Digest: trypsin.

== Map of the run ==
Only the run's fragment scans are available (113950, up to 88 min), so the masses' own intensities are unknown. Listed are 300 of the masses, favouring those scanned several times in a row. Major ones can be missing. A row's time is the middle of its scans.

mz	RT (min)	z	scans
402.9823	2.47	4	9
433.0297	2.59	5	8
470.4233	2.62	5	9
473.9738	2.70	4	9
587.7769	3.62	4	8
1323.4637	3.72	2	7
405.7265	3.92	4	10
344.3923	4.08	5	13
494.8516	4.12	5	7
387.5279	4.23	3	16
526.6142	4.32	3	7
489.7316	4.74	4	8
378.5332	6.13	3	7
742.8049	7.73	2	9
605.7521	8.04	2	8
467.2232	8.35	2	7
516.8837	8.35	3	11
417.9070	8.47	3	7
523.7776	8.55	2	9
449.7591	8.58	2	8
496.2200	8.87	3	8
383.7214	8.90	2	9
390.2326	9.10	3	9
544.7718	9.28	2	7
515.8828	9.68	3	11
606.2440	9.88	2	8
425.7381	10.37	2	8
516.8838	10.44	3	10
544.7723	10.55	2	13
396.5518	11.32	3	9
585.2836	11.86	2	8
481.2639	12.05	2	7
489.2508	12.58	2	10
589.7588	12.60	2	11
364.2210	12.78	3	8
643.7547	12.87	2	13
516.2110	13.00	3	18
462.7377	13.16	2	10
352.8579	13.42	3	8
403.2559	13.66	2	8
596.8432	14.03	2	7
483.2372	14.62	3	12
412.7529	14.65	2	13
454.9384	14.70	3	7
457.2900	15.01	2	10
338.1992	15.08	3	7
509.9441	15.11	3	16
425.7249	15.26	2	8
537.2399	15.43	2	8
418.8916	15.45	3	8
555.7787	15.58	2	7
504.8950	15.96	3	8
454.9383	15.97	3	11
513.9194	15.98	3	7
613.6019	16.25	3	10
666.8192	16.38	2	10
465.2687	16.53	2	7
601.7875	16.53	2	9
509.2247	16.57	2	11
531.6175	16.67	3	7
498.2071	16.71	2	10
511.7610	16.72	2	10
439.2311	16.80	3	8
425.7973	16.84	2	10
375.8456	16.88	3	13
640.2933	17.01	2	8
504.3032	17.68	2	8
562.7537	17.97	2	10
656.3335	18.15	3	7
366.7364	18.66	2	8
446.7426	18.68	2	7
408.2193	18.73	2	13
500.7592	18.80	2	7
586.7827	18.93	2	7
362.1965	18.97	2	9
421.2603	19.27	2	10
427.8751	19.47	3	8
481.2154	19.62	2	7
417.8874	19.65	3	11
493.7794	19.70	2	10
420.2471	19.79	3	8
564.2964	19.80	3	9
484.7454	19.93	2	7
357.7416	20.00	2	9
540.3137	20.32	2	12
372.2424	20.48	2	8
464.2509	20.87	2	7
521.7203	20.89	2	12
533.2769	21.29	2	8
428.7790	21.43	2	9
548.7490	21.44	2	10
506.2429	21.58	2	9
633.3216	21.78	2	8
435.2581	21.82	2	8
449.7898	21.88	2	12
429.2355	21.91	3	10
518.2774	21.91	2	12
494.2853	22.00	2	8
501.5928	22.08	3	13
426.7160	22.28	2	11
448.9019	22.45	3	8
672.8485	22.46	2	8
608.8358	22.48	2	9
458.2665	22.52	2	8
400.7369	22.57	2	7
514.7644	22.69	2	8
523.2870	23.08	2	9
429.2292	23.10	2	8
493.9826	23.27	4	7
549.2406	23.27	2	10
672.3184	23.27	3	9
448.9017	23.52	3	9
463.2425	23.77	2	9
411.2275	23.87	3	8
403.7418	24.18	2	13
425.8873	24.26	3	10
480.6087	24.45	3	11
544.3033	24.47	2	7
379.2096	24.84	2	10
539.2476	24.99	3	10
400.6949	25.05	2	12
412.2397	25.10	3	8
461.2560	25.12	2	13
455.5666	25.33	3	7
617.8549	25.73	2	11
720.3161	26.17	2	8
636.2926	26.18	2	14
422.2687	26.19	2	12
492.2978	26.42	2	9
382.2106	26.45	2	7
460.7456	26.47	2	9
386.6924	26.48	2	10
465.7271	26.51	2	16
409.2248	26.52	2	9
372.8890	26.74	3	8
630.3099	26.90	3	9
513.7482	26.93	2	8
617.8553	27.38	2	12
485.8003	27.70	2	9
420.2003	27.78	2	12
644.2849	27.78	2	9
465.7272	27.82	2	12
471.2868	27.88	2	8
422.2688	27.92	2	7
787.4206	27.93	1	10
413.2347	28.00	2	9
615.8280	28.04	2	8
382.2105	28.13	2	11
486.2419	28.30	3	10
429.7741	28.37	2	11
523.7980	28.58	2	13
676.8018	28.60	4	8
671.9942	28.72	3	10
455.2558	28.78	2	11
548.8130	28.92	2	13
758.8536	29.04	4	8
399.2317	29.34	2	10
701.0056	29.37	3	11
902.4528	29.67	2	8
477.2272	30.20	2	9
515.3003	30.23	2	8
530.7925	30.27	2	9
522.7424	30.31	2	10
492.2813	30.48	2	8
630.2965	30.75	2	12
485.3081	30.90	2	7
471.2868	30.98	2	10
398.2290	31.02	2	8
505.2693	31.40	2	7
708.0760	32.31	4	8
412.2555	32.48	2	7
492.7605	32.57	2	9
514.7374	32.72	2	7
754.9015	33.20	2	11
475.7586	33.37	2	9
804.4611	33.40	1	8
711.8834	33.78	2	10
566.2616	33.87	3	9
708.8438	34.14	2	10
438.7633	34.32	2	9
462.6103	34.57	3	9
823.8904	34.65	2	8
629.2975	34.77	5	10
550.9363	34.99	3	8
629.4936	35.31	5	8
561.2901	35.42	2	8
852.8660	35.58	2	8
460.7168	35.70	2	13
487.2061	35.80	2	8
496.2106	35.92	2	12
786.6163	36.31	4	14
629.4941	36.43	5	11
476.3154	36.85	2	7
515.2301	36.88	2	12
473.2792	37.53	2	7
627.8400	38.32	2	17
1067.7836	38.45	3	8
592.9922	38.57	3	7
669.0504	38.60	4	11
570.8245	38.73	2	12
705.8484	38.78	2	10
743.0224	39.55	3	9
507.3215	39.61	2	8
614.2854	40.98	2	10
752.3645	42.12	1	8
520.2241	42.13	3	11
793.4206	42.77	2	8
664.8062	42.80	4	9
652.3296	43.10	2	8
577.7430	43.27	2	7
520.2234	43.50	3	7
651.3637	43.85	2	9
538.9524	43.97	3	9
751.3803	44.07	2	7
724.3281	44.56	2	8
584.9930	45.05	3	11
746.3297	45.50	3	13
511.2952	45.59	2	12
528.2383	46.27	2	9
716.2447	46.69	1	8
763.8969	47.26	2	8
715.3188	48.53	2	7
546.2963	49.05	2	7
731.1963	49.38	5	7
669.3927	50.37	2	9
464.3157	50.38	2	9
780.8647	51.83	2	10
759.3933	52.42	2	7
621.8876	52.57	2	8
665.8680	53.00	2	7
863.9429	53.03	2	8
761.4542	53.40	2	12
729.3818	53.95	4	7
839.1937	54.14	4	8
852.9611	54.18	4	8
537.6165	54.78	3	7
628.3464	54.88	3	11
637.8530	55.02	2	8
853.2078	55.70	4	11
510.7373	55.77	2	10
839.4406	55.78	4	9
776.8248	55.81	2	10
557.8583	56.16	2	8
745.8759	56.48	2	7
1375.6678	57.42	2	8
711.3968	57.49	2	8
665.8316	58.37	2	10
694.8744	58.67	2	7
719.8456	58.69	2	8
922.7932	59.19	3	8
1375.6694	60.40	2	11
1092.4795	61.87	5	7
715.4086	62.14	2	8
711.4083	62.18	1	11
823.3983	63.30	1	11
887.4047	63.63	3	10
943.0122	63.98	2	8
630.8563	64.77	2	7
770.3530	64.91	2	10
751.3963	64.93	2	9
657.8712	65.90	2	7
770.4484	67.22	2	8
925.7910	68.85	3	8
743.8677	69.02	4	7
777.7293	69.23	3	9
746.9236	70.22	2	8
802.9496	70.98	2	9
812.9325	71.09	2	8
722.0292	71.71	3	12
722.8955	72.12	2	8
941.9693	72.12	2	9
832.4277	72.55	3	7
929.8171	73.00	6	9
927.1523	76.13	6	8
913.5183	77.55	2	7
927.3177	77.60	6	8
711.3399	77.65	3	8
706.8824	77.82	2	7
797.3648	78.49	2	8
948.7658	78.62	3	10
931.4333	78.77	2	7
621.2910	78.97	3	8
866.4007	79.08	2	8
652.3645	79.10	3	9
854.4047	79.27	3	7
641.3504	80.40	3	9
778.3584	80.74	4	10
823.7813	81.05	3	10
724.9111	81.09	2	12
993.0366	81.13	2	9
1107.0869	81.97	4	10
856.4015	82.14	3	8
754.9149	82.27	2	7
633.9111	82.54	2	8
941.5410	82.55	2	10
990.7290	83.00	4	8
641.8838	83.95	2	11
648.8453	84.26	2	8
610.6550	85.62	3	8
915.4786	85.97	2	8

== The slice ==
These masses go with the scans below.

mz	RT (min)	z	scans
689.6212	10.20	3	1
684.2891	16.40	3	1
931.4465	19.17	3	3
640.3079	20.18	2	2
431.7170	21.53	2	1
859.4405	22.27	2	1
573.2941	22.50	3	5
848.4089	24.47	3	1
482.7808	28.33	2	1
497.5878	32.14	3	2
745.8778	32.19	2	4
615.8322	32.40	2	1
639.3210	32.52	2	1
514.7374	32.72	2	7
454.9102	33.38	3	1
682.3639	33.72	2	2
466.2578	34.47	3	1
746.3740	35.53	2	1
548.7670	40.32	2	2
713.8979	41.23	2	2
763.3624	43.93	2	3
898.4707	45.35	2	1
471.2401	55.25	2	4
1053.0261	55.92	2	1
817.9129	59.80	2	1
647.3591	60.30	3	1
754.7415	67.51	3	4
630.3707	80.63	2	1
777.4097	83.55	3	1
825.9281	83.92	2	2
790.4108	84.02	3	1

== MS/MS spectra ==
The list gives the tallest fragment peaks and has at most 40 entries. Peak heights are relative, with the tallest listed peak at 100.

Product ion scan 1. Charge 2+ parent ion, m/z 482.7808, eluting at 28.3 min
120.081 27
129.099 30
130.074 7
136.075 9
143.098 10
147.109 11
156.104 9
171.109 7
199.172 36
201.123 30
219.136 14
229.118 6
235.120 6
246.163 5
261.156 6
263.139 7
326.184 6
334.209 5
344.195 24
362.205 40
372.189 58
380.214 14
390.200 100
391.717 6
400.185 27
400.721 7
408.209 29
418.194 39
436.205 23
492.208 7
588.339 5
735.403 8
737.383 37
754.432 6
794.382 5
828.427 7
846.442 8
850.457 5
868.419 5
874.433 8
Best candidate: LISFEQVK picked at isotope +1
Estimated confidence: 0.65
Other possibilities: another sequence or form, probability 0.35
Fragment annotation:
120.081 27 imm. F
129.099 30 ?
130.074 7 ?
136.075 9 ?
143.098 10 ?
147.109 11 ?
156.104 9 ?
171.109 7 ?
199.172 36 ?
201.123 30 ?
219.136 14 ?
229.118 6 ?
235.120 6 ?
246.163 5 ?
261.156 6 ?
263.139 7 ?
326.184 6 ?
334.209 5 ?
344.195 24 ?
362.205 40 ?
372.189 58 ?
380.214 14 ?
390.200 100 ?
391.717 6 ?
400.185 27 ?
400.721 7 ?
408.209 29 ?
418.194 39 ?
436.205 23 ?
492.208 7 ?
588.339 5 ?
735.403 8 ?
737.383 37 y6+
754.432 6 ?
794.382 5 ?
828.427 7 ?
846.442 8 ?
850.457 5 y7+
868.419 5 ?
874.433 8 ?

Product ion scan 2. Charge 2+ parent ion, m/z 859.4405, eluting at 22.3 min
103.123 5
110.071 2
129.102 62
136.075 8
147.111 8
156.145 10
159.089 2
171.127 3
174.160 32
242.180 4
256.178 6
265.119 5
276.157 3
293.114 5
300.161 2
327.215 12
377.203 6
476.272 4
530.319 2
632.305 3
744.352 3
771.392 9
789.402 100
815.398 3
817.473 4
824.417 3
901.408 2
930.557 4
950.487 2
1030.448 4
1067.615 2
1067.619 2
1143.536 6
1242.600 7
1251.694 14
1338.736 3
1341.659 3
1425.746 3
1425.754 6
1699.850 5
Best candidate: YESSPSHIELVVTEK
Estimated confidence: 0.90
Fragment annotation:
103.123 5 ?
110.071 2 imm. H
129.102 62 y1-H2O+
136.075 8 imm. Y
147.111 8 y1+
156.145 10 ?
159.089 2 ?
171.127 3 ?
174.160 32 ?
242.180 4 ?
256.178 6 ?
265.119 5 a2+
276.157 3 y2+
293.114 5 b2+
300.161 2 ?
327.215 12 ?
377.203 6 y3+
476.272 4 y4+
530.319 2 ?
632.305 3 ?
744.352 3 ?
771.392 9 ?
789.402 100 ?
815.398 3 ?
817.473 4 y7+
824.417 3 ?
901.408 2 b8+
930.557 4 y8+
950.487 2 ?
1030.448 4 b9+
1067.615 2 y9+
1067.619 2 ?
1143.536 6 b10+
1242.600 7 b11+
1251.694 14 y11+
1338.736 3 y12+
1341.659 3 b12+
1425.746 3 ?
1425.754 6 y13+
1699.850 5 ?

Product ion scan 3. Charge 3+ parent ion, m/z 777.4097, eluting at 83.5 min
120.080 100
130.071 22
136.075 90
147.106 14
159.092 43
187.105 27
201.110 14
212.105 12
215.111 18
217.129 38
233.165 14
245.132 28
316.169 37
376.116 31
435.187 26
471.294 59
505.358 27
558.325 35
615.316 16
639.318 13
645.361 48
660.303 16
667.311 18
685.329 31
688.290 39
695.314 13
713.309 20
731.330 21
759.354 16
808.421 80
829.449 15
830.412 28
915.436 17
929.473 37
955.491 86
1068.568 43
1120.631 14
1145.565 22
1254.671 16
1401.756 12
Best candidate: IMAVAESQVFSVLFYSSPNLK
Estimated confidence: 0.99
Fragment annotation:
120.080 100 imm. F
130.071 22 ?
136.075 90 imm. Y
147.106 14 ?
159.092 43 ?
187.105 27 ?
201.110 14 ?
212.105 12 internal PN
215.111 18 ?
217.129 38 ?
233.165 14 ?
245.132 28 b2+
316.169 37 b3+
376.116 31 ?
435.187 26 internal YSSP
471.294 59 y4+
505.358 27 ?
558.325 35 y5+
615.316 16 b6+
639.318 13 ?
645.361 48 y6+
660.303 16 ?
667.311 18 ?
685.329 31 ?
688.290 39 ?
695.314 13 ?
713.309 20 ?
731.330 21 ?
759.354 16 ?
808.421 80 y7+
829.449 15 ?
830.412 28 b8+
915.436 17 ?
929.473 37 b9+
955.491 86 y8+
1068.568 43 y9+
1120.631 14 ?
1145.565 22 b11-H2O+
1254.671 16 y11+
1401.756 12 y12+

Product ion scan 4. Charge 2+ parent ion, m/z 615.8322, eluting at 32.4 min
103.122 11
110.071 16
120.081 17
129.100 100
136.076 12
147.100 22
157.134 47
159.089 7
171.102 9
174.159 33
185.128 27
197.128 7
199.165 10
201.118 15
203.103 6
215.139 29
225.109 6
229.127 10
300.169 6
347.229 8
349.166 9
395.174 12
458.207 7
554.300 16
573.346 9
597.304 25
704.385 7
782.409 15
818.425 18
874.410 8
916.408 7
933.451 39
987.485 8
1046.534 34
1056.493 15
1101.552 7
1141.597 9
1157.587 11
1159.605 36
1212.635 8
Best candidate: ALLDNDLETVK
Estimated confidence: 0.99
Fragment annotation:
103.122 11 ?
110.071 16 ?
120.081 17 ?
129.100 100 ?
136.076 12 ?
147.100 22 ?
157.134 47 a2+
159.089 7 ?
171.102 9 ?
174.159 33 ?
185.128 27 b2+
197.128 7 ?
199.165 10 ?
201.118 15 ?
203.103 6 ?
215.139 29 ?
225.109 6 ?
229.127 10 ?
300.169 6 ?
347.229 8 y3+
349.166 9 ?
395.174 12 ?
458.207 7 ?
554.300 16 ?
573.346 9 ?
597.304 25 ?
704.385 7 y6+
782.409 15 ?
818.425 18 y7+
874.410 8 ?
916.408 7 ?
933.451 39 y8+
987.485 8 ?
1046.534 34 y9+
1056.493 15 ?
1101.552 7 ?
1141.597 9 ?
1157.587 11 ?
1159.605 36 ?
1212.635 8 ?

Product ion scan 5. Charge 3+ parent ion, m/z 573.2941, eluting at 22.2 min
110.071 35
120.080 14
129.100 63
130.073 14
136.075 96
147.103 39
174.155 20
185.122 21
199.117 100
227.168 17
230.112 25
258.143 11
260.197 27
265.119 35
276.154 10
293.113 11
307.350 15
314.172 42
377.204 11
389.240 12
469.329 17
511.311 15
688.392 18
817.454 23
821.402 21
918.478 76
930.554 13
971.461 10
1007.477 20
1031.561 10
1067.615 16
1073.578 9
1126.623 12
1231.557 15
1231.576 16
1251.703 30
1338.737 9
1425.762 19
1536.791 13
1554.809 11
The same neutral mass as scan 2, at another charge and at about the same time. Recurring here: scan 2's b2+, y2+, y3+, y8+, y9+, y11+, y12+ and y13+.
Best candidate: YESSPSHIELVVTEK
Estimated confidence: 0.99
Fragment annotation:
110.071 35 imm. H
120.080 14 ?
129.100 63 ?
130.073 14 ?
136.075 96 imm. Y
147.103 39 ?
174.155 20 ?
185.122 21 ?
199.117 100 ?
227.168 17 ?
230.112 25 ?
258.143 11 y2-H2O+
260.197 27 ?
265.119 35 a2+
276.154 10 y2+
293.113 11 b2+
307.350 15 ?
314.172 42 ?
377.204 11 y3+
389.240 12 ?
469.329 17 ?
511.311 15 ?
688.392 18 ?
817.454 23 ?
821.402 21 ?
918.478 76 ?
930.554 13 y8+
971.461 10 ?
1007.477 20 ?
1031.561 10 ?
1067.615 16 y9+
1073.578 9 ?
1126.623 12 ?
1231.557 15 ?
1231.576 16 ?
1251.703 30 y11+
1338.737 9 y12+
1425.762 19 y13+
1536.791 13 y14-H2O+
1554.809 11 y14+
Probably mixed in: IITEAVEIEK, charge 2, m/z 572.83; its peaks: y3+ = 389.240, y6+ = 688.392, y8+ = 918.478, y9+ = 1031.561

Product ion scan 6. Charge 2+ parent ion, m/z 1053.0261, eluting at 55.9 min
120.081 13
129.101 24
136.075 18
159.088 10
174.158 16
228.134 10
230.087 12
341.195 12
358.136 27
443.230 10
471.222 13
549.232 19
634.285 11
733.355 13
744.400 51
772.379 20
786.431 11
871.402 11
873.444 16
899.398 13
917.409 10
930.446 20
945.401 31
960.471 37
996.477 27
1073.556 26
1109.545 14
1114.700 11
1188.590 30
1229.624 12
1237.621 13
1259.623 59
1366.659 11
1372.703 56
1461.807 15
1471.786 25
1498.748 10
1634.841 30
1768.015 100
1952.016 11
Best candidate: NDAGIYVIADLSEPSASINR
Estimated confidence: 0.99
Fragment annotation:
120.081 13 ?
129.101 24 ?
136.075 18 imm. Y
159.088 10 ?
174.158 16 ?
228.134 10 internal IN
230.087 12 ?
341.195 12 ?
358.136 27 b4+
443.230 10 ?
471.222 13 b5+
549.232 19 ?
634.285 11 b6+
733.355 13 b7+
744.400 51 y7+
772.379 20 ?
786.431 11 ?
871.402 11 ?
873.444 16 y8+
899.398 13 ?
917.409 10 ?
930.446 20 ?
945.401 31 ?
960.471 37 y9+
996.477 27 ?
1073.556 26 y10+
1109.545 14 ?
1114.700 11 ?
1188.590 30 y11+
1229.624 12 ?
1237.621 13 ?
1259.623 59 y12+
1366.659 11 ?
1372.703 56 y13+
1461.807 15 ?
1471.786 25 y14+
1498.748 10 ?
1634.841 30 y15+
1768.015 100 ?
1952.016 11 ?

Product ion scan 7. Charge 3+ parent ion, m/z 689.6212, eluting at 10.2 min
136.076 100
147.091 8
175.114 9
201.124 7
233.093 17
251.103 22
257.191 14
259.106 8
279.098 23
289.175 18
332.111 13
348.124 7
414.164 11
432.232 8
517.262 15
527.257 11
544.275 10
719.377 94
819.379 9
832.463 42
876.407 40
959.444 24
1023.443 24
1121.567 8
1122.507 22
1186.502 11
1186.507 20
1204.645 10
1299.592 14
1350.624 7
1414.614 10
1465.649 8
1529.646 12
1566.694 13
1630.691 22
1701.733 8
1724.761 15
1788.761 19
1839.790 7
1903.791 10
Best candidate: YDSATDDLYM[+15.9949]GEEEKER
Estimated confidence: 0.99
Fragment annotation:
136.076 100 imm. Y
147.091 8 ?
175.114 9 ?
201.124 7 ?
233.093 17 ?
251.103 22 a2+
257.191 14 ?
259.106 8 ?
279.098 23 b2+
289.175 18 ?
332.111 13 internal TDD
348.124 7 ?
414.164 11 ?
432.232 8 ?
517.262 15 ?
527.257 11 ?
544.275 10 y4-NH3+
719.377 94 ?
819.379 9 y6+
832.463 42 ?
876.407 40 y7+
959.444 24 y8-CH4SO+
1023.443 24 y8+
1121.567 8 ?
1122.507 22 y9-CH4SO+
1186.502 11 ?
1186.507 20 y9+
1204.645 10 ?
1299.592 14 y10+
1350.624 7 y11-CH4SO+
1414.614 10 y11+
1465.649 8 y12-CH4SO+
1529.646 12 y12+
1566.694 13 y13-CH4SO+
1630.691 22 y13+
1701.733 8 y14+
1724.761 15 y15-CH4SO+
1788.761 19 y15+
1839.790 7 y16-CH4SO+
1903.791 10 y16+

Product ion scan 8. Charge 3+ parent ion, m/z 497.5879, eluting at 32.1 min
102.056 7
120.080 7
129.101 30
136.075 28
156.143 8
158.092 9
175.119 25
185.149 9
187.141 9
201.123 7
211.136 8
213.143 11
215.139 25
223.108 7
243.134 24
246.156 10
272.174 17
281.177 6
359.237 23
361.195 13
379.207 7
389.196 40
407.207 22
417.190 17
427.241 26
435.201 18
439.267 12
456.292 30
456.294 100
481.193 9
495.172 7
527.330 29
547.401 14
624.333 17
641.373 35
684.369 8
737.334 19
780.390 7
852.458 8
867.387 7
Best candidate: LEESYDLNAPLAR
Estimated confidence: 0.99
Fragment annotation:
102.056 7 imm. E
120.080 7 ?
129.101 30 ?
136.075 28 imm. Y
156.143 8 ?
158.092 9 y1-NH3+
175.119 25 y1+
185.149 9 ?
187.141 9 ?
201.123 7 ?
211.136 8 ?
213.143 11 ?
215.139 25 a2+
223.108 7 ?
243.134 24 b2+
246.156 10 y2+
272.174 17 ?
281.177 6 ?
359.237 23 y3+
361.195 13 ?
379.207 7 ?
389.196 40 ?
407.207 22 ?
417.190 17 ?
427.241 26 ?
435.201 18 ?
439.267 12 y4-NH3+
456.292 30 ?
456.294 100 y4+
481.193 9 ?
495.172 7 internal ESYD
527.330 29 y5+
547.401 14 ?
624.333 17 ?
641.373 35 y6+
684.369 8 ?
737.334 19 ?
780.390 7 ?
852.458 8 y8-NH3+
867.387 7 ?

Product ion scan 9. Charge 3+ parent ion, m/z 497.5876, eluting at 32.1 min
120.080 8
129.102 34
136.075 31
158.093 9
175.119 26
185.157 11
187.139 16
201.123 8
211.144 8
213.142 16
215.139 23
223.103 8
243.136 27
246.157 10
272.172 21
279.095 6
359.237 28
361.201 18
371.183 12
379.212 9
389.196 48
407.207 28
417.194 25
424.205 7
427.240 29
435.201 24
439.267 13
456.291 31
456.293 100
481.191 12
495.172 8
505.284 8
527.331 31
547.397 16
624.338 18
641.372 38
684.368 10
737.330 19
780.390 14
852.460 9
The same precursor as scan 8 and at about the same time. Recurring here: that scan's b2+, y1+, y2+, y3+, y4+, y5+ and y6+.
Best candidate: LEESYDLNAPLAR
Estimated confidence: 0.99
Fragment annotation:
120.080 8 ?
129.102 34 ?
136.075 31 imm. Y
158.093 9 y1-NH3+
175.119 26 y1+
185.157 11 ?
187.139 16 ?
201.123 8 ?
211.144 8 internal PL
213.142 16 ?
215.139 23 a2+
223.103 8 ?
243.136 27 b2+
246.157 10 y2+
272.172 21 ?
279.095 6 ?
359.237 28 y3+
361.201 18 ?
371.183 12 ?
379.212 9 ?
389.196 48 ?
407.207 28 ?
417.194 25 ?
424.205 7 ?
427.240 29 ?
435.201 24 ?
439.267 13 y4-NH3+
456.291 31 ?
456.293 100 y4+
481.191 12 ?
495.172 8 internal ESYD
505.284 8 ?
527.331 31 y5+
547.397 16 ?
624.338 18 y6-NH3+
641.372 38 y6+
684.368 10 ?
737.330 19 ?
780.390 14 ?
852.460 9 y8-NH3+

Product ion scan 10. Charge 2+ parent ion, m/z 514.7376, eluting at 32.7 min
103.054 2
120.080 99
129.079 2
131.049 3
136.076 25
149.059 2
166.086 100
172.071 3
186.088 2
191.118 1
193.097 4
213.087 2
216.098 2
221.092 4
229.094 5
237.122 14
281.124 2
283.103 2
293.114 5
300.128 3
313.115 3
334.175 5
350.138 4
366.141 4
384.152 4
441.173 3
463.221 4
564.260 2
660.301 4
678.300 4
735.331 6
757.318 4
Best candidate: LGYETNGGAF
Estimated confidence: 0.99
Fragment annotation:
103.054 2 ?
120.080 99 imm. F
129.079 2 ?
131.049 3 ?
136.076 25 imm. Y
149.059 2 ?
166.086 100 y1+
172.071 3 internal NG
186.088 2 internal GGA
191.118 1 ?
193.097 4 internal GY-CO
213.087 2 ?
216.098 2 internal TN
221.092 4 internal GY
229.094 5 internal NGG
237.122 14 y2+
281.124 2 ?
283.103 2 ?
293.114 5 internal YE
300.128 3 internal NGGA
313.115 3 ?
334.175 5 b3+
350.138 4 ?
366.141 4 ?
384.152 4 ?
441.173 3 ?
463.221 4 b4+
564.260 2 b5+
660.301 4 b6-H2O+
678.300 4 b6+
735.331 6 b7+
757.318 4 ?

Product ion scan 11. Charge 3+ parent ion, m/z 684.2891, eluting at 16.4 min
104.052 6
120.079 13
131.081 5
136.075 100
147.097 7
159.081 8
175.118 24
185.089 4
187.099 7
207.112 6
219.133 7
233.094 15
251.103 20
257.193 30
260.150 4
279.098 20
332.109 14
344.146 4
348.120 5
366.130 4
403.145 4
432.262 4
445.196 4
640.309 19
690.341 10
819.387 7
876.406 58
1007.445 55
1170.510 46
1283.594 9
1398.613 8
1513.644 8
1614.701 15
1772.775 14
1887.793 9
Relative to scan 7, the neutral mass is about 16.00 Da lighter. Shared peaks include that scan's b2+, y6+ and y7+. Moved by the same mass: scan 7's y8+ to 1007.445, y9+ to 1170.510, y10+ to 1283.594, y11+ to 1398.613, y12+ to 1513.644.
Best candidate: YDSATDDLYMGEEEKER
Estimated confidence: 0.99
Fragment annotation:
104.052 6 imm. M
120.079 13 ?
131.081 5 ?
136.075 100 imm. Y
147.097 7 ?
159.081 8 ?
175.118 24 y1+
185.089 4 ?
187.099 7 ?
207.112 6 ?
219.133 7 ?
233.094 15 ?
251.103 20 a2+
257.193 30 ?
260.150 4 ?
279.098 20 b2+
332.109 14 internal TDD
344.146 4 internal DDL
348.120 5 b3-H2O+
366.130 4 b3+
403.145 4 internal ATDD
432.262 4 y3+
445.196 4 internal TDDL
640.309 19 ?
690.341 10 y5+
819.387 7 y6+
876.406 58 y7+
1007.445 55 y8+
1170.510 46 y9+
1283.594 9 y10+
1398.613 8 y11+
1513.644 8 y12+
1614.701 15 y13+
1772.775 14 y15+
1887.793 9 y16+

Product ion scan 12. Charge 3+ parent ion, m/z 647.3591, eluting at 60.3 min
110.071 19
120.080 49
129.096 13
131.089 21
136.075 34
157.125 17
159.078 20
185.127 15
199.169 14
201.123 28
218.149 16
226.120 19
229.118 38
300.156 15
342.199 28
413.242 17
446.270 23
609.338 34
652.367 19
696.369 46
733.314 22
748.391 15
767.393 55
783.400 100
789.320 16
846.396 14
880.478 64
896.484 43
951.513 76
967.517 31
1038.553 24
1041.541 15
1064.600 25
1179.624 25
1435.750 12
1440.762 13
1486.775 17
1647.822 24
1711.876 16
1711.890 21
Best candidate: LLPQIDILDEIRGEDAK picked at isotope +2
Estimated confidence: 0.35
Other possibilities: another sequence or form, probability 0.65
Fragment annotation:
110.071 19 ?
120.080 49 ?
129.096 13 ?
131.089 21 ?
136.075 34 ?
157.125 17 ?
159.078 20 ?
185.127 15 ?
199.169 14 ?
201.123 28 y2-NH3+
218.149 16 y2+
226.120 19 ?
229.118 38 ?
300.156 15 ?
342.199 28 ?
413.242 17 ?
446.270 23 ?
609.338 34 ?
652.367 19 ?
696.369 46 ?
733.314 22 ?
748.391 15 ?
767.393 55 ?
783.400 100 ?
789.320 16 ?
846.396 14 ?
880.478 64 ?
896.484 43 b16++
951.513 76 ?
967.517 31 ?
1038.553 24 ?
1041.541 15 ?
1064.600 25 ?
1179.624 25 ?
1435.750 12 ?
1440.762 13 ?
1486.775 17 y13+
1647.822 24 ?
1711.876 16 ?
1711.890 21 y15+

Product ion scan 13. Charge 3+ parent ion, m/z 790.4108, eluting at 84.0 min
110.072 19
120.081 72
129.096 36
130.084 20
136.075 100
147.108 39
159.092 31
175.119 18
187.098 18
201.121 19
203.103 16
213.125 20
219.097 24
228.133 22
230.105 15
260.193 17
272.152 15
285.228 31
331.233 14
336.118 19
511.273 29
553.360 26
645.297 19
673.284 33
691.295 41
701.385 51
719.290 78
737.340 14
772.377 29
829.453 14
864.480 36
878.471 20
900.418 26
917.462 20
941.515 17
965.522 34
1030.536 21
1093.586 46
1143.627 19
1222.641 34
Best candidate: GITTNIGDYLVEGATYEAAVALK
Estimated confidence: 0.90
Fragment annotation:
110.072 19 ?
120.081 72 ?
129.096 36 ?
130.084 20 y1-NH3+
136.075 100 imm. Y
147.108 39 ?
159.092 31 ?
175.119 18 ?
187.098 18 ?
201.121 19 ?
203.103 16 ?
213.125 20 ?
219.097 24 ?
228.133 22 ?
230.105 15 ?
260.193 17 y2+
272.152 15 ?
285.228 31 ?
331.233 14 y3+
336.118 19 internal GDY
511.273 29 ?
553.360 26 ?
645.297 19 ?
673.284 33 ?
691.295 41 ?
701.385 51 ?
719.290 78 ?
737.340 14 ?
772.377 29 b8+
829.453 14 ?
864.480 36 y8+
878.471 20 ?
900.418 26 ?
917.462 20 ?
941.515 17 ?
965.522 34 y9+
1030.536 21 b10-H2O+
1093.586 46 y11+
1143.627 19 ?
1222.641 34 y12+

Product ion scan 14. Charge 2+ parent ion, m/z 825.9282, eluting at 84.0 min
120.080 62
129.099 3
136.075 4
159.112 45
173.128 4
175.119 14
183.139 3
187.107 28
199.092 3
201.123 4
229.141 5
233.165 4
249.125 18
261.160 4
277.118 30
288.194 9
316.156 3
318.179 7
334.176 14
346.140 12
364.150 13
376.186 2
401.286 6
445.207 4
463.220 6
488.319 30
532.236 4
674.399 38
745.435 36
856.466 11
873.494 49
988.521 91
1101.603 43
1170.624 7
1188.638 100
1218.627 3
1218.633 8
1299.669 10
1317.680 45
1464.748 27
Best candidate: SVFESLDQAWSLLR
Estimated confidence: 0.99
Fragment annotation:
120.080 62 imm. F
129.099 3 ?
136.075 4 ?
159.112 45 a2+
173.128 4 internal SL-CO
175.119 14 y1+
183.139 3 ?
187.107 28 b2+
199.092 3 ?
201.123 4 internal SL
229.141 5 ?
233.165 4 ?
249.125 18 internal FE-CO
261.160 4 ?
277.118 30 internal FE
288.194 9 ?
316.156 3 ?
318.179 7 ?
334.176 14 b3+
346.140 12 internal FES-H2O
364.150 13 internal FES
376.186 2 internal VFE
401.286 6 y3+
445.207 4 b4-H2O+
463.220 6 b4+
488.319 30 y4+
532.236 4 b5-H2O+
674.399 38 y5+
745.435 36 y6+
856.466 11 y7-NH3+
873.494 49 y7+
988.521 91 y8+
1101.603 43 y9+
1170.624 7 y10-H2O+
1188.638 100 y10+
1218.627 3 ?
1218.633 8 ?
1299.669 10 y11-H2O+
1317.680 45 y11+
1464.748 27 y12+

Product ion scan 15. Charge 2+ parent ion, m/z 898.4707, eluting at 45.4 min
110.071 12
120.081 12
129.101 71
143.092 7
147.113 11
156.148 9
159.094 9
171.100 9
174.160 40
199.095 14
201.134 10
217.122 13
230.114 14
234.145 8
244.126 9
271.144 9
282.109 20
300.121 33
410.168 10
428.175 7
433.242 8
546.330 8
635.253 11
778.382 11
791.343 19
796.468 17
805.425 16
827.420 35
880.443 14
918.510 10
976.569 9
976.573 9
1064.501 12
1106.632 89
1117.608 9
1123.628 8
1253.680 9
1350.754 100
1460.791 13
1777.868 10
Best candidate: [+42.0106]-SSTQPFPNVHLLAQSK
Estimated confidence: 0.99
Fragment annotation:
110.071 12 imm. H
120.081 12 imm. F
129.101 71 y1-H2O+
143.092 7 ?
147.113 11 y1+
156.148 9 ?
159.094 9 ?
171.100 9 ?
174.160 40 ?
199.095 14 ?
201.134 10 ?
217.122 13 ?
230.114 14 internal TQ
234.145 8 y2+
244.126 9 ?
271.144 9 ?
282.109 20 ?
300.121 33 b3-H2O+
410.168 10 ?
428.175 7 b4-H2O+
433.242 8 y4+
546.330 8 y5+
635.253 11 ?
778.382 11 ?
791.343 19 ?
796.468 17 y7+
805.425 16 ?
827.420 35 ?
880.443 14 ?
918.510 10 ?
976.569 9 ?
976.573 9 ?
1064.501 12 ?
1106.632 89 y10+
1117.608 9 ?
1123.628 8 ?
1253.680 9 ?
1350.754 100 y12+
1460.791 13 y13-H2O+
1777.868 10 ?

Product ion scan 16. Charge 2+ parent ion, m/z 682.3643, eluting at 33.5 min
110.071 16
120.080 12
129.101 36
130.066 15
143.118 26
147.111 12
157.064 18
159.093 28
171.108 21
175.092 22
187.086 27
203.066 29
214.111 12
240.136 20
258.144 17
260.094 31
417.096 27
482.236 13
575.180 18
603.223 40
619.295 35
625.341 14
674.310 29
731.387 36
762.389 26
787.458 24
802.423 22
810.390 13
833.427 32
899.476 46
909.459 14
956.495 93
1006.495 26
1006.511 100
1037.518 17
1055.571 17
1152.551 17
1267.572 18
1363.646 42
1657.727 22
Best candidate: GISVPFHSSYLR picked at isotope +1
Estimated confidence: 0.90
Fragment annotation:
110.071 16 imm. H
120.080 12 imm. F
129.101 36 ?
130.066 15 ?
143.118 26 a2+
147.111 12 ?
157.064 18 ?
159.093 28 ?
171.108 21 ?
175.092 22 ?
187.086 27 ?
203.066 29 ?
214.111 12 ?
240.136 20 b3-H2O+
258.144 17 b3+
260.094 31 ?
417.096 27 ?
482.236 13 ?
575.180 18 ?
603.223 40 ?
619.295 35 ?
625.341 14 ?
674.310 29 ?
731.387 36 ?
762.389 26 y6+
787.458 24 ?
802.423 22 ?
810.390 13 ?
833.427 32 ?
899.476 46 ?
909.459 14 y7+
956.495 93 ?
1006.495 26 ?
1006.511 100 y8+
1037.518 17 ?
1055.571 17 ?
1152.551 17 ?
1267.572 18 ?
1363.646 42 ?
1657.727 22 ?

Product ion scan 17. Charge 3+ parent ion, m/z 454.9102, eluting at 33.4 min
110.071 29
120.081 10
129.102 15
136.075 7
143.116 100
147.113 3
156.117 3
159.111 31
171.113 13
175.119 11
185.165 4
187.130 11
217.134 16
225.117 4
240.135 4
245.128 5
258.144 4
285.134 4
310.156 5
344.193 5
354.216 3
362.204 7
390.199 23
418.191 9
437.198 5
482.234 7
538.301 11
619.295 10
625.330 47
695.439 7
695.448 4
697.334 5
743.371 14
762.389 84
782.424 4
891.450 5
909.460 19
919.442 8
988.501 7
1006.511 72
Best candidate: GISVPFHSSYLR
Estimated confidence: 0.99
Fragment annotation:
110.071 29 imm. H
120.081 10 imm. F
129.102 15 ?
136.075 7 imm. Y
143.116 100 a2+
147.113 3 ?
156.117 3 ?
159.111 31 ?
171.113 13 b2+
175.119 11 y1+
185.165 4 ?
187.130 11 ?
217.134 16 internal PF-CO
225.117 4 ?
240.135 4 b3-H2O+
245.128 5 internal PF
258.144 4 b3+
285.134 4 internal FH
310.156 5 ?
344.193 5 ?
354.216 3 ?
362.204 7 ?
390.199 23 ?
418.191 9 ?
437.198 5 ?
482.234 7 ?
538.301 11 y4+
619.295 10 ?
625.330 47 y5+
695.439 7 ?
695.448 4 ?
697.334 5 ?
743.371 14 ?
762.389 84 y6+
782.424 4 ?
891.450 5 y7-H2O+
909.460 19 y7+
919.442 8 ?
988.501 7 y8-H2O+
1006.511 72 y8+

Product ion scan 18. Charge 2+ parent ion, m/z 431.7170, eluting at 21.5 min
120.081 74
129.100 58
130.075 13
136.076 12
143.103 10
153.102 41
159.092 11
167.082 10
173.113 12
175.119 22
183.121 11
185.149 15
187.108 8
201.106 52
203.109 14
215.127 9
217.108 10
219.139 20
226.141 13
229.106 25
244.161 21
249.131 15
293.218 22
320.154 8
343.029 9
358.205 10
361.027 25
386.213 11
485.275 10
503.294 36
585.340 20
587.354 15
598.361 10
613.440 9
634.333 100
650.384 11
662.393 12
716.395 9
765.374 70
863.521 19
Best candidate: PMMGITGR
Estimated confidence: 0.98
Fragment annotation:
120.081 74 ?
129.100 58 ?
130.075 13 ?
136.076 12 ?
143.103 10 ?
153.102 41 ?
159.092 11 ?
167.082 10 ?
173.113 12 ?
175.119 22 y1+
183.121 11 ?
185.149 15 ?
187.108 8 ?
201.106 52 a2+
203.109 14 ?
215.127 9 y4-NH3++
217.108 10 ?
219.139 20 ?
226.141 13 ?
229.106 25 ?
244.161 21 ?
249.131 15 ?
293.218 22 ?
320.154 8 ?
343.029 9 ?
358.205 10 ?
361.027 25 ?
386.213 11 ?
485.275 10 y5-H2O+
503.294 36 y5+
585.340 20 ?
587.354 15 ?
598.361 10 ?
613.440 9 ?
634.333 100 y6+
650.384 11 ?
662.393 12 ?
716.395 9 ?
765.374 70 y7+
863.521 19 ?

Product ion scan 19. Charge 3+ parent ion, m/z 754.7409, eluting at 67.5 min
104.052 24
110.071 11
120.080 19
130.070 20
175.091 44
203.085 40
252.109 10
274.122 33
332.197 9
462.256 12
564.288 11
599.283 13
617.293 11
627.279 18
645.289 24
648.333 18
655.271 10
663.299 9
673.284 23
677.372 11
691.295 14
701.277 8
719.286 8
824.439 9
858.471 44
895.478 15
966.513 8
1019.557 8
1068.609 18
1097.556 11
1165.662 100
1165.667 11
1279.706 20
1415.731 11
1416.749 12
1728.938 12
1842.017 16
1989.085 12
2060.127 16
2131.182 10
Best candidate: MAAFLALQHNPPLPIWSLDK
Estimated confidence: 0.99
Fragment annotation:
104.052 24 imm. M
110.071 11 imm. H
120.080 19 imm. F
130.070 20 ?
175.091 44 a2+
203.085 40 b2+
252.109 10 internal HN
274.122 33 b3+
332.197 9 internal AFL
462.256 12 y4+
564.288 11 ?
599.283 13 ?
617.293 11 ?
627.279 18 ?
645.289 24 ?
648.333 18 y5+
655.271 10 ?
663.299 9 ?
673.284 23 ?
677.372 11 ?
691.295 14 ?
701.277 8 ?
719.286 8 ?
824.439 9 ?
858.471 44 y7+
895.478 15 ?
966.513 8 ?
1019.557 8 ?
1068.609 18 y9+
1097.556 11 b10+
1165.662 100 y10+
1165.667 11 ?
1279.706 20 y11+
1415.731 11 ?
1416.749 12 y12+
1728.938 12 y15+
1842.017 16 y16+
1989.085 12 y17+
2060.127 16 y18+
2131.182 10 y19+

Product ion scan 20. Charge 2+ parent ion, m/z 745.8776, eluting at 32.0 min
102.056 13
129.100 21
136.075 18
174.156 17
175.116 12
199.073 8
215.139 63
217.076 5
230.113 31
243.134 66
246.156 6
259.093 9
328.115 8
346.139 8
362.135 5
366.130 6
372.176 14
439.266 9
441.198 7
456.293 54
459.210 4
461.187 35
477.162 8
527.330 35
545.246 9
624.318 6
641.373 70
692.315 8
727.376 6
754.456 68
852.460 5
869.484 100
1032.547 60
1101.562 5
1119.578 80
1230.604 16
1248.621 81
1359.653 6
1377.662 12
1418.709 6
Same neutral mass as scan 9, at another charge and at about the same time. Shared peaks include that scan's b2+, y2+, y4+, y5+ and y6+.
Best candidate: LEESYDLNAPLAR
Estimated confidence: 0.99
Fragment annotation:
102.056 13 imm. E
129.100 21 ?
136.075 18 imm. Y
174.156 17 ?
175.116 12 ?
199.073 8 ?
215.139 63 a2+
217.076 5 ?
230.113 31 ?
243.134 66 b2+
246.156 6 y2+
259.093 9 internal EE
328.115 8 ?
346.139 8 ?
362.135 5 ?
366.130 6 internal SYD
372.176 14 b3+
439.266 9 y4-NH3+
441.198 7 b4-H2O+
456.293 54 y4+
459.210 4 b4+
461.187 35 ?
477.162 8 ?
527.330 35 y5+
545.246 9 ?
624.318 6 ?
641.373 70 y6+
692.315 8 ?
727.376 6 ?
754.456 68 y7+
852.460 5 y8-NH3+
869.484 100 y8+
1032.547 60 y9+
1101.562 5 y10-H2O+
1119.578 80 y10+
1230.604 16 y11-H2O+
1248.621 81 y11+
1359.653 6 y12-H2O+
1377.662 12 y12+
1418.709 6 ?

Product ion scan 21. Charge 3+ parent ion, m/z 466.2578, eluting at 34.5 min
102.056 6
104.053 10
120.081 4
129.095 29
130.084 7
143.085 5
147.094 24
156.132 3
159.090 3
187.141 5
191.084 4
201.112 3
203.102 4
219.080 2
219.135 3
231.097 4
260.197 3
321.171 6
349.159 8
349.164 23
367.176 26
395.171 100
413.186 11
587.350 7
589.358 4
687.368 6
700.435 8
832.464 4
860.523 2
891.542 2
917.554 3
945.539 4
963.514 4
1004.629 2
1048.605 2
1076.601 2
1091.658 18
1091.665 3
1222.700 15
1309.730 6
Best candidate: SSMSLVRQFTLK
Estimated confidence: 0.99
Fragment annotation:
102.056 6 ?
104.053 10 imm. M
120.081 4 imm. F
129.095 29 ?
130.084 7 ?
143.085 5 ?
147.094 24 ?
156.132 3 ?
159.090 3 ?
187.141 5 ?
191.084 4 ?
201.112 3 ?
203.102 4 ?
219.080 2 ?
219.135 3 ?
231.097 4 ?
260.197 3 y2+
321.171 6 ?
349.159 8 ?
349.164 23 ?
367.176 26 ?
395.171 100 ?
413.186 11 ?
587.350 7 ?
589.358 4 ?
687.368 6 ?
700.435 8 ?
832.464 4 ?
860.523 2 ?
891.542 2 y7+
917.554 3 ?
945.539 4 ?
963.514 4 ?
1004.629 2 y8+
1048.605 2 ?
1076.601 2 ?
1091.658 18 y9+
1091.665 3 ?
1222.700 15 y10+
1309.730 6 y11+

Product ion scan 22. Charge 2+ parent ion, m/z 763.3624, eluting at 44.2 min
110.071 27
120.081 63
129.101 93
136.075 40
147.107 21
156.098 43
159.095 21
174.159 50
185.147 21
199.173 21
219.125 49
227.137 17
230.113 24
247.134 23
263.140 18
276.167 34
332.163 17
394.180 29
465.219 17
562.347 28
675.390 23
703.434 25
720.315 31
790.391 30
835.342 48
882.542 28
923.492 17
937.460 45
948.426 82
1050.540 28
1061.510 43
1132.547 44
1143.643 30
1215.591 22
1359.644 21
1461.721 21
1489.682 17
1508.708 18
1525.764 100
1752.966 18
Best candidate: FVM[+15.9949]ALLDVDDDTR
Estimated confidence: 0.99
Fragment annotation:
110.071 27 ?
120.081 63 imm. F
129.101 93 ?
136.075 40 ?
147.107 21 ?
156.098 43 ?
159.095 21 ?
174.159 50 ?
185.147 21 ?
199.173 21 ?
219.125 49 ?
227.137 17 ?
230.113 24 ?
247.134 23 ?
263.140 18 ?
276.167 34 y2+
332.163 17 internal M[+15.9949]AL
394.180 29 b3+
465.219 17 b4+
562.347 28 ?
675.390 23 ?
703.434 25 ?
720.315 31 y6+
790.391 30 ?
835.342 48 y7+
882.542 28 ?
923.492 17 ?
937.460 45 ?
948.426 82 y8+
1050.540 28 ?
1061.510 43 y9+
1132.547 44 y10+
1143.643 30 ?
1215.591 22 y11-CH4SO+
1359.644 21 ?
1461.721 21 ?
1489.682 17 ?
1508.708 18 ?
1525.764 100 ?
1752.966 18 ?

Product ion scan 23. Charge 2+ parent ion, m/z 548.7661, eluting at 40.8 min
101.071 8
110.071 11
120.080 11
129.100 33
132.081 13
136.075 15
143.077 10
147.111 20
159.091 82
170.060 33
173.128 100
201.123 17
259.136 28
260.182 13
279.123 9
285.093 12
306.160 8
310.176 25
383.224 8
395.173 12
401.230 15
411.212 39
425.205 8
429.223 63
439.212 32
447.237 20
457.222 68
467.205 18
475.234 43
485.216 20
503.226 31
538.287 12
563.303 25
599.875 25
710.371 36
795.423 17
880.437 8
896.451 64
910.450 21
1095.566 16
Best candidate: WDGSILDYK
Estimated confidence: 0.90
Fragment annotation:
101.071 8 ?
110.071 11 ?
120.080 11 ?
129.100 33 ?
132.081 13 ?
136.075 15 imm. Y
143.077 10 ?
147.111 20 y1+
159.091 82 imm. W
170.060 33 ?
173.128 100 ?
201.123 17 ?
259.136 28 ?
260.182 13 ?
279.123 9 ?
285.093 12 ?
306.160 8 ?
310.176 25 y2+
383.224 8 ?
395.173 12 ?
401.230 15 ?
411.212 39 ?
425.205 8 y3+
429.223 63 ?
439.212 32 ?
447.237 20 ?
457.222 68 ?
467.205 18 ?
475.234 43 ?
485.216 20 ?
503.226 31 ?
538.287 12 y4+
563.303 25 ?
599.875 25 ?
710.371 36 ?
795.423 17 y7+
880.437 8 ?
896.451 64 ?
910.450 21 y8+
1095.566 16 ?

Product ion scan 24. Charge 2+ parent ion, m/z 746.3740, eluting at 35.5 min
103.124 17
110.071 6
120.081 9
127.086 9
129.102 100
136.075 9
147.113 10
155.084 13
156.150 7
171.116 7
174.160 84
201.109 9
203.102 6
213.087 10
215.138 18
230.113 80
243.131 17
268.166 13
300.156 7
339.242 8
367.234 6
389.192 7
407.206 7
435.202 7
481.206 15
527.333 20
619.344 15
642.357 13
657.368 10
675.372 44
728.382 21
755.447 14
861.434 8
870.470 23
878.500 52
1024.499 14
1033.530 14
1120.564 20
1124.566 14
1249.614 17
Against scan 8, the neutral mass is about 0.99 Da heavier. Recurring here: that scan's b2+ and y5+. Moved by the same mass: that scan's y6+ to 642.357.
Best candidate: LEESYDLN[+0.9840]APLAR
Estimated confidence: 0.99
Fragment annotation:
103.124 17 ?
110.071 6 ?
120.081 9 ?
127.086 9 ?
129.102 100 ?
136.075 9 imm. Y
147.113 10 ?
155.084 13 ?
156.150 7 ?
171.116 7 ?
174.160 84 ?
201.109 9 ?
203.102 6 ?
213.087 10 ?
215.138 18 a2+
230.113 80 ?
243.131 17 b2+
268.166 13 ?
300.156 7 internal LN[+0.9840]A
339.242 8 ?
367.234 6 ?
389.192 7 ?
407.206 7 ?
435.202 7 ?
481.206 15 ?
527.333 20 y5+
619.344 15 ?
642.357 13 y6+
657.368 10 ?
675.372 44 ?
728.382 21 ?
755.447 14 y7+
861.434 8 ?
870.470 23 y8+
878.500 52 ?
1024.499 14 ?
1033.530 14 y9+
1120.564 20 y10+
1124.566 14 ?
1249.614 17 y11+

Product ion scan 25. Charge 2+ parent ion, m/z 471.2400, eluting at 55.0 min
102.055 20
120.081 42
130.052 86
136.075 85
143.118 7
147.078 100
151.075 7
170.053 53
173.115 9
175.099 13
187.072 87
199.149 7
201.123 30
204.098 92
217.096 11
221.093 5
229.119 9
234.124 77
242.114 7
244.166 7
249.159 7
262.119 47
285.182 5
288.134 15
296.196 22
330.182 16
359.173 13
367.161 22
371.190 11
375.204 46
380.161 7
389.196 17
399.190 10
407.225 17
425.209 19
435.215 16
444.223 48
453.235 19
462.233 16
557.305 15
Best candidate: NFLSLYGQ
Estimated confidence: 0.99
Fragment annotation:
102.055 20 ?
120.081 42 imm. F
130.052 86 y1-NH3+
136.075 85 imm. Y
143.118 7 ?
147.078 100 y1+
151.075 7 ?
170.053 53 ?
173.115 9 ?
175.099 13 ?
187.072 87 y2-NH3+
199.149 7 ?
201.123 30 internal LS
204.098 92 y2+
217.096 11 ?
221.093 5 internal YG
229.119 9 ?
234.124 77 a2+
242.114 7 ?
244.166 7 ?
249.159 7 ?
262.119 47 b2+
285.182 5 ?
288.134 15 ?
296.196 22 ?
330.182 16 ?
359.173 13 ?
367.161 22 y3+
371.190 11 ?
375.204 46 b3+
380.161 7 ?
389.196 17 ?
399.190 10 ?
407.225 17 ?
425.209 19 ?
435.215 16 ?
444.223 48 b4-H2O+
453.235 19 ?
462.233 16 b4+
557.305 15 b5-H2O+

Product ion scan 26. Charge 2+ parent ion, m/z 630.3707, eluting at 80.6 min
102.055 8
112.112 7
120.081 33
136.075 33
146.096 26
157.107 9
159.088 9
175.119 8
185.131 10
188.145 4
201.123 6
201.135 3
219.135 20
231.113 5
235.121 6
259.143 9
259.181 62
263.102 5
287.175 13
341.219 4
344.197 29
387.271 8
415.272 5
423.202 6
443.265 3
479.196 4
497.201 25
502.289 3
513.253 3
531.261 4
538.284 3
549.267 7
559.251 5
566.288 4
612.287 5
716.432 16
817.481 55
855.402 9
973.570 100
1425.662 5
Best candidate: [+26.0157]-LFGVTTLDVIR
Estimated confidence: 0.60
Other possibilities: [+26.0157]-LFGVTTLDVLR, probability 0.20; another sequence or form, probability 0.20
Mass alone cannot separate the I and L versions.
Fragment annotation (first sequence):
102.055 8 ?
112.112 7 a1+
120.081 33 imm. F
136.075 33 ?
146.096 26 ?
157.107 9 y1-H2O+
159.088 9 ?
175.119 8 y1+
185.131 10 ?
188.145 4 ?
201.123 6 internal VT
201.135 3 ?
219.135 20 ?
231.113 5 ?
235.121 6 ?
259.143 9 ?
259.181 62 a2+
263.102 5 ?
287.175 13 b2+
341.219 4 ?
344.197 29 b3+
387.271 8 y3+
415.272 5 a4+
423.202 6 ?
443.265 3 b4+
479.196 4 ?
497.201 25 ?
502.289 3 ?
513.253 3 ?
531.261 4 ?
538.284 3 ?
549.267 7 ?
559.251 5 ?
566.288 4 ?
612.287 5 ?
716.432 16 y6+
817.481 55 y7+
855.402 9 ?
973.570 100 y9+
1425.662 5 ?

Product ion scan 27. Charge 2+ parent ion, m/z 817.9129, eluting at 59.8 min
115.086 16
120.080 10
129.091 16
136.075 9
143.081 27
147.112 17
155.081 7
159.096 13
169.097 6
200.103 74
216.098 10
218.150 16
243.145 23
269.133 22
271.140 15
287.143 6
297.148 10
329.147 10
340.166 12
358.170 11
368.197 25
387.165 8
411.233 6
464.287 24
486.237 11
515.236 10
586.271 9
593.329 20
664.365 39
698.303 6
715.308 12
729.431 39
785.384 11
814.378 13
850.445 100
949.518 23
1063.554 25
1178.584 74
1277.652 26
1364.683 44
Best candidate: AAGASVDNVWAEVFAK
Estimated confidence: 0.99
Fragment annotation:
115.086 16 a2+
120.080 10 imm. F
129.091 16 ?
136.075 9 ?
143.081 27 b2+
147.112 17 y1+
155.081 7 ?
159.096 13 ?
169.097 6 ?
200.103 74 b3+
216.098 10 internal GAS
218.150 16 y2+
243.145 23 a4+
269.133 22 ?
271.140 15 b4+
287.143 6 ?
297.148 10 ?
329.147 10 internal VDN
340.166 12 b5-H2O+
358.170 11 b5+
368.197 25 ?
387.165 8 internal WAE
411.233 6 ?
464.287 24 y4+
486.237 11 internal VWAE
515.236 10 ?
586.271 9 ?
593.329 20 y5+
664.365 39 y6+
698.303 6 ?
715.308 12 ?
729.431 39 ?
785.384 11 b9+
814.378 13 ?
850.445 100 y7+
949.518 23 y8+
1063.554 25 y9+
1178.584 74 y10+
1277.652 26 y11+
1364.683 44 y12+

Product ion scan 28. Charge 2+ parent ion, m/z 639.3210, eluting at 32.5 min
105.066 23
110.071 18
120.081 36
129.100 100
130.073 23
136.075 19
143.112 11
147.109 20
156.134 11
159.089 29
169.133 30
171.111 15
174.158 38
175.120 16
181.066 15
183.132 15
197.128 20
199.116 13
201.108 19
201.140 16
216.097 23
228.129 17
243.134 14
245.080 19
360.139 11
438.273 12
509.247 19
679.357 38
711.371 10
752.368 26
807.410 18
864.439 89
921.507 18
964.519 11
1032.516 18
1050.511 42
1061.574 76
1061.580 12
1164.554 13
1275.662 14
Best candidate: INWGQGIGNYR
Estimated confidence: 0.99
Fragment annotation:
105.066 23 ?
110.071 18 ?
120.081 36 ?
129.100 100 ?
130.073 23 ?
136.075 19 imm. Y
143.112 11 ?
147.109 20 ?
156.134 11 ?
159.089 29 imm. W
169.133 30 ?
171.111 15 ?
174.158 38 ?
175.120 16 y1+
181.066 15 ?
183.132 15 ?
197.128 20 ?
199.116 13 ?
201.108 19 ?
201.140 16 ?
216.097 23 ?
228.129 17 ?
243.134 14 ?
245.080 19 ?
360.139 11 ?
438.273 12 ?
509.247 19 y4+
679.357 38 y6+
711.371 10 ?
752.368 26 b7-NH3+
807.410 18 y7+
864.439 89 y8+
921.507 18 ?
964.519 11 ?
1032.516 18 ?
1050.511 42 y9+
1061.574 76 ?
1061.580 12 ?
1164.554 13 y10+
1275.662 14 ?

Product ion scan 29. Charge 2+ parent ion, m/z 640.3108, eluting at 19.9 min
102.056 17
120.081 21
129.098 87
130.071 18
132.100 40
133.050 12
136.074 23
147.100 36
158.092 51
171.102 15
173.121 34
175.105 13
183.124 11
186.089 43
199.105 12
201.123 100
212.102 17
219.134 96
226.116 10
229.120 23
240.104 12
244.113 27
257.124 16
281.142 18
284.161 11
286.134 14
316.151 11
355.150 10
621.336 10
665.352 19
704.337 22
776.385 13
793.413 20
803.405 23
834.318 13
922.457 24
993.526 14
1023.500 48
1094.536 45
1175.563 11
Best candidate: NAATEQFEELK
Estimated confidence: 0.99
Fragment annotation:
102.056 17 imm. E
120.081 21 imm. F
129.098 87 ?
130.071 18 ?
132.100 40 ?
133.050 12 ?
136.074 23 ?
147.100 36 ?
158.092 51 a2+
171.102 15 ?
173.121 34 ?
175.105 13 ?
183.124 11 ?
186.089 43 b2+
199.105 12 ?
201.123 100 ?
212.102 17 ?
219.134 96 ?
226.116 10 ?
229.120 23 ?
240.104 12 ?
244.113 27 ?
257.124 16 b3+
281.142 18 ?
284.161 11 ?
286.134 14 ?
316.151 11 ?
355.150 10 ?
621.336 10 ?
665.352 19 y5+
704.337 22 ?
776.385 13 y6-NH3+
793.413 20 y6+
803.405 23 ?
834.318 13 ?
922.457 24 y7+
993.526 14 ?
1023.500 48 y8+
1094.536 45 y9+
1175.563 11 ?

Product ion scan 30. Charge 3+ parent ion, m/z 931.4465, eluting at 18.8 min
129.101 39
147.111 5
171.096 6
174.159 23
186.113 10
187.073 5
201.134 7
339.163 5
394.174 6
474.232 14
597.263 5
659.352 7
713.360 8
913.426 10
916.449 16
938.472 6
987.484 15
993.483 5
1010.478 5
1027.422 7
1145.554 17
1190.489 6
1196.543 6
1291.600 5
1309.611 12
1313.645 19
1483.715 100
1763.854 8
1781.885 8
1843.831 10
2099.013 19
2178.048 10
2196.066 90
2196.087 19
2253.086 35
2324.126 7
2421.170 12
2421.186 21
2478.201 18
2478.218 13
Best candidate: GEQGPAGPP[+15.9949]GFQGLP[+15.9949]GPAGTAGEAGKP[+15.9949]GER
Estimated confidence: 0.70
Other possibilities: another sequence or form, probability 0.30
Fragment annotation:
129.101 39 ?
147.111 5 ?
171.096 6 ?
174.159 23 ?
186.113 10 ?
187.073 5 b2+
201.134 7 ?
339.163 5 ?
394.174 6 ?
474.232 14 y4+
597.263 5 b7+
659.352 7 y6+
713.360 8 y7-NH3+
913.426 10 ?
916.449 16 y9+
938.472 6 ?
987.484 15 y10+
993.483 5 y21++
1010.478 5 ?
1027.422 7 ?
1145.554 17 y12+
1190.489 6 ?
1196.543 6 b13+
1291.600 5 b14-H2O+
1309.611 12 b14+
1313.645 19 y14+
1483.715 100 y16+
1763.854 8 y19-H2O+
1781.885 8 y19+
1843.831 10 ?
2099.013 19 y22+
2178.048 10 y23-H2O+
2196.066 90 y23+
2196.087 19 ?
2253.086 35 y24+
2324.126 7 y25+
2421.170 12 ?
2421.186 21 y26+
2478.201 18 y27+
2478.218 13 ?

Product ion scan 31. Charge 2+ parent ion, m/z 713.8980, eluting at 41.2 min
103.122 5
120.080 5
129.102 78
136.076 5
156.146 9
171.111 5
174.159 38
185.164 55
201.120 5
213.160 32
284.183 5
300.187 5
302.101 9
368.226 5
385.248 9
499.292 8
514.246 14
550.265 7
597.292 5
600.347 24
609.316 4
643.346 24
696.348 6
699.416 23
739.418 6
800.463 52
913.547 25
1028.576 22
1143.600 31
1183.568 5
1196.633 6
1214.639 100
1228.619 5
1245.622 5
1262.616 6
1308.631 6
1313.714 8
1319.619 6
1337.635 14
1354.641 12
Best candidate: IVADDLTVTNPLR
Estimated confidence: 0.99
Fragment annotation:
103.122 5 ?
120.080 5 ?
129.102 78 ?
136.076 5 ?
156.146 9 ?
171.111 5 internal VA
174.159 38 ?
185.164 55 a2+
201.120 5 ?
213.160 32 b2+
284.183 5 ?
300.187 5 ?
302.101 9 ?
368.226 5 y3-NH3+
385.248 9 ?
499.292 8 ?
514.246 14 b5+
550.265 7 ?
597.292 5 ?
600.347 24 y5+
609.316 4 ?
643.346 24 ?
696.348 6 ?
699.416 23 y6+
739.418 6 ?
800.463 52 y7+
913.547 25 y8+
1028.576 22 y9+
1143.600 31 y10+
1183.568 5 ?
1196.633 6 y11-H2O+
1214.639 100 y11+
1228.619 5 ?
1245.622 5 ?
1262.616 6 ?
1308.631 6 ?
1313.714 8 y12+
1319.619 6 ?
1337.635 14 ?
1354.641 12 ?

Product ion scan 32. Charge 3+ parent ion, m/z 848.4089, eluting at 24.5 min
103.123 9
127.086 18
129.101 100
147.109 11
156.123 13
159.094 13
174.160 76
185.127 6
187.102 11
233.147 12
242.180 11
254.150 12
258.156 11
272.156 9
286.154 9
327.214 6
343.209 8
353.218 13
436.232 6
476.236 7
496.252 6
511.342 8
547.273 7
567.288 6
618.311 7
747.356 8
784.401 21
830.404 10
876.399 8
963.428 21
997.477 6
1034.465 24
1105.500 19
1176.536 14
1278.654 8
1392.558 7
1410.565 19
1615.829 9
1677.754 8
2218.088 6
Best candidate: LASVPAGGAAAAAGSSGAAAASEEAAAEEK
Estimated confidence: 0.90
Fragment annotation:
103.123 9 ?
127.086 18 ?
129.101 100 y1-H2O+
147.109 11 ?
156.123 13 ?
159.094 13 ?
174.160 76 ?
185.127 6 b2+
187.102 11 ?
233.147 12 ?
242.180 11 ?
254.150 12 b3-H2O+
258.156 11 ?
272.156 9 b3+
286.154 9 ?
327.214 6 ?
343.209 8 ?
353.218 13 b4-H2O+
436.232 6 ?
476.236 7 y4+
496.252 6 ?
511.342 8 ?
547.273 7 y5+
567.288 6 ?
618.311 7 y6+
747.356 8 y7+
784.401 21 ?
830.404 10 ?
876.399 8 y8+
963.428 21 y9+
997.477 6 ?
1034.465 24 y10+
1105.500 19 y11+
1176.536 14 y12+
1278.654 8 b17-H2O+
1392.558 7 ?
1410.565 19 ?
1615.829 9 ?
1677.754 8 y19+
2218.088 6 ?

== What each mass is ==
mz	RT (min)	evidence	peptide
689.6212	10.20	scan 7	YDSATDDLYM[+15.9949]GEEEKER
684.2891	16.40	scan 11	YDSATDDLYMGEEEKER
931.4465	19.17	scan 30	GEQGPAGPP[+15.9949]GFQGLP[+15.9949]GPAGTAGEAGKP[+15.9949]GER (uncertain)
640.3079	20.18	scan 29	NAATEQFEELK
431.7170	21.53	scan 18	PMMGITGR
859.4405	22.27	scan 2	YESSPSHIELVVTEK
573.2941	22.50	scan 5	YESSPSHIELVVTEK
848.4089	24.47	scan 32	LASVPAGGAAAAAGSSGAAAASEEAAAEEK
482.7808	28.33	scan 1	LISFEQVK picked at isotope +1 (uncertain)
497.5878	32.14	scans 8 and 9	LEESYDLNAPLAR
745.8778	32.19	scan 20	LEESYDLNAPLAR
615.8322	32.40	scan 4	ALLDNDLETVK
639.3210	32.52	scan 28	INWGQGIGNYR
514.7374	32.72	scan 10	LGYETNGGAF
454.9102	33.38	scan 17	GISVPFHSSYLR
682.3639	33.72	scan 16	GISVPFHSSYLR picked at isotope +1
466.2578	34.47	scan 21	SSMSLVRQFTLK
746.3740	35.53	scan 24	LEESYDLN[+0.9840]APLAR
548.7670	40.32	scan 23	WDGSILDYK
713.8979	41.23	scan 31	IVADDLTVTNPLR
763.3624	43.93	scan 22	FVM[+15.9949]ALLDVDDDTR
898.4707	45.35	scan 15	[+42.0106]-SSTQPFPNVHLLAQSK
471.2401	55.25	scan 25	NFLSLYGQ
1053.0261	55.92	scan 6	NDAGIYVIADLSEPSASINR
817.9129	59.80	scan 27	AAGASVDNVWAEVFAK
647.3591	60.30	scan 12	LLPQIDILDEIRGEDAK picked at isotope +2 (only a guess)
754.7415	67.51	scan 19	MAAFLALQHNPPLPIWSLDK
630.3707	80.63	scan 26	[+26.0157]-LFGVTTLDVIR (uncertain)
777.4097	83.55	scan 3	IMAVAESQVFSVLFYSSPNLK
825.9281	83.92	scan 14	SVFESLDQAWSLLR
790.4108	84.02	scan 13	GITTNIGDYLVEGATYEAAVALK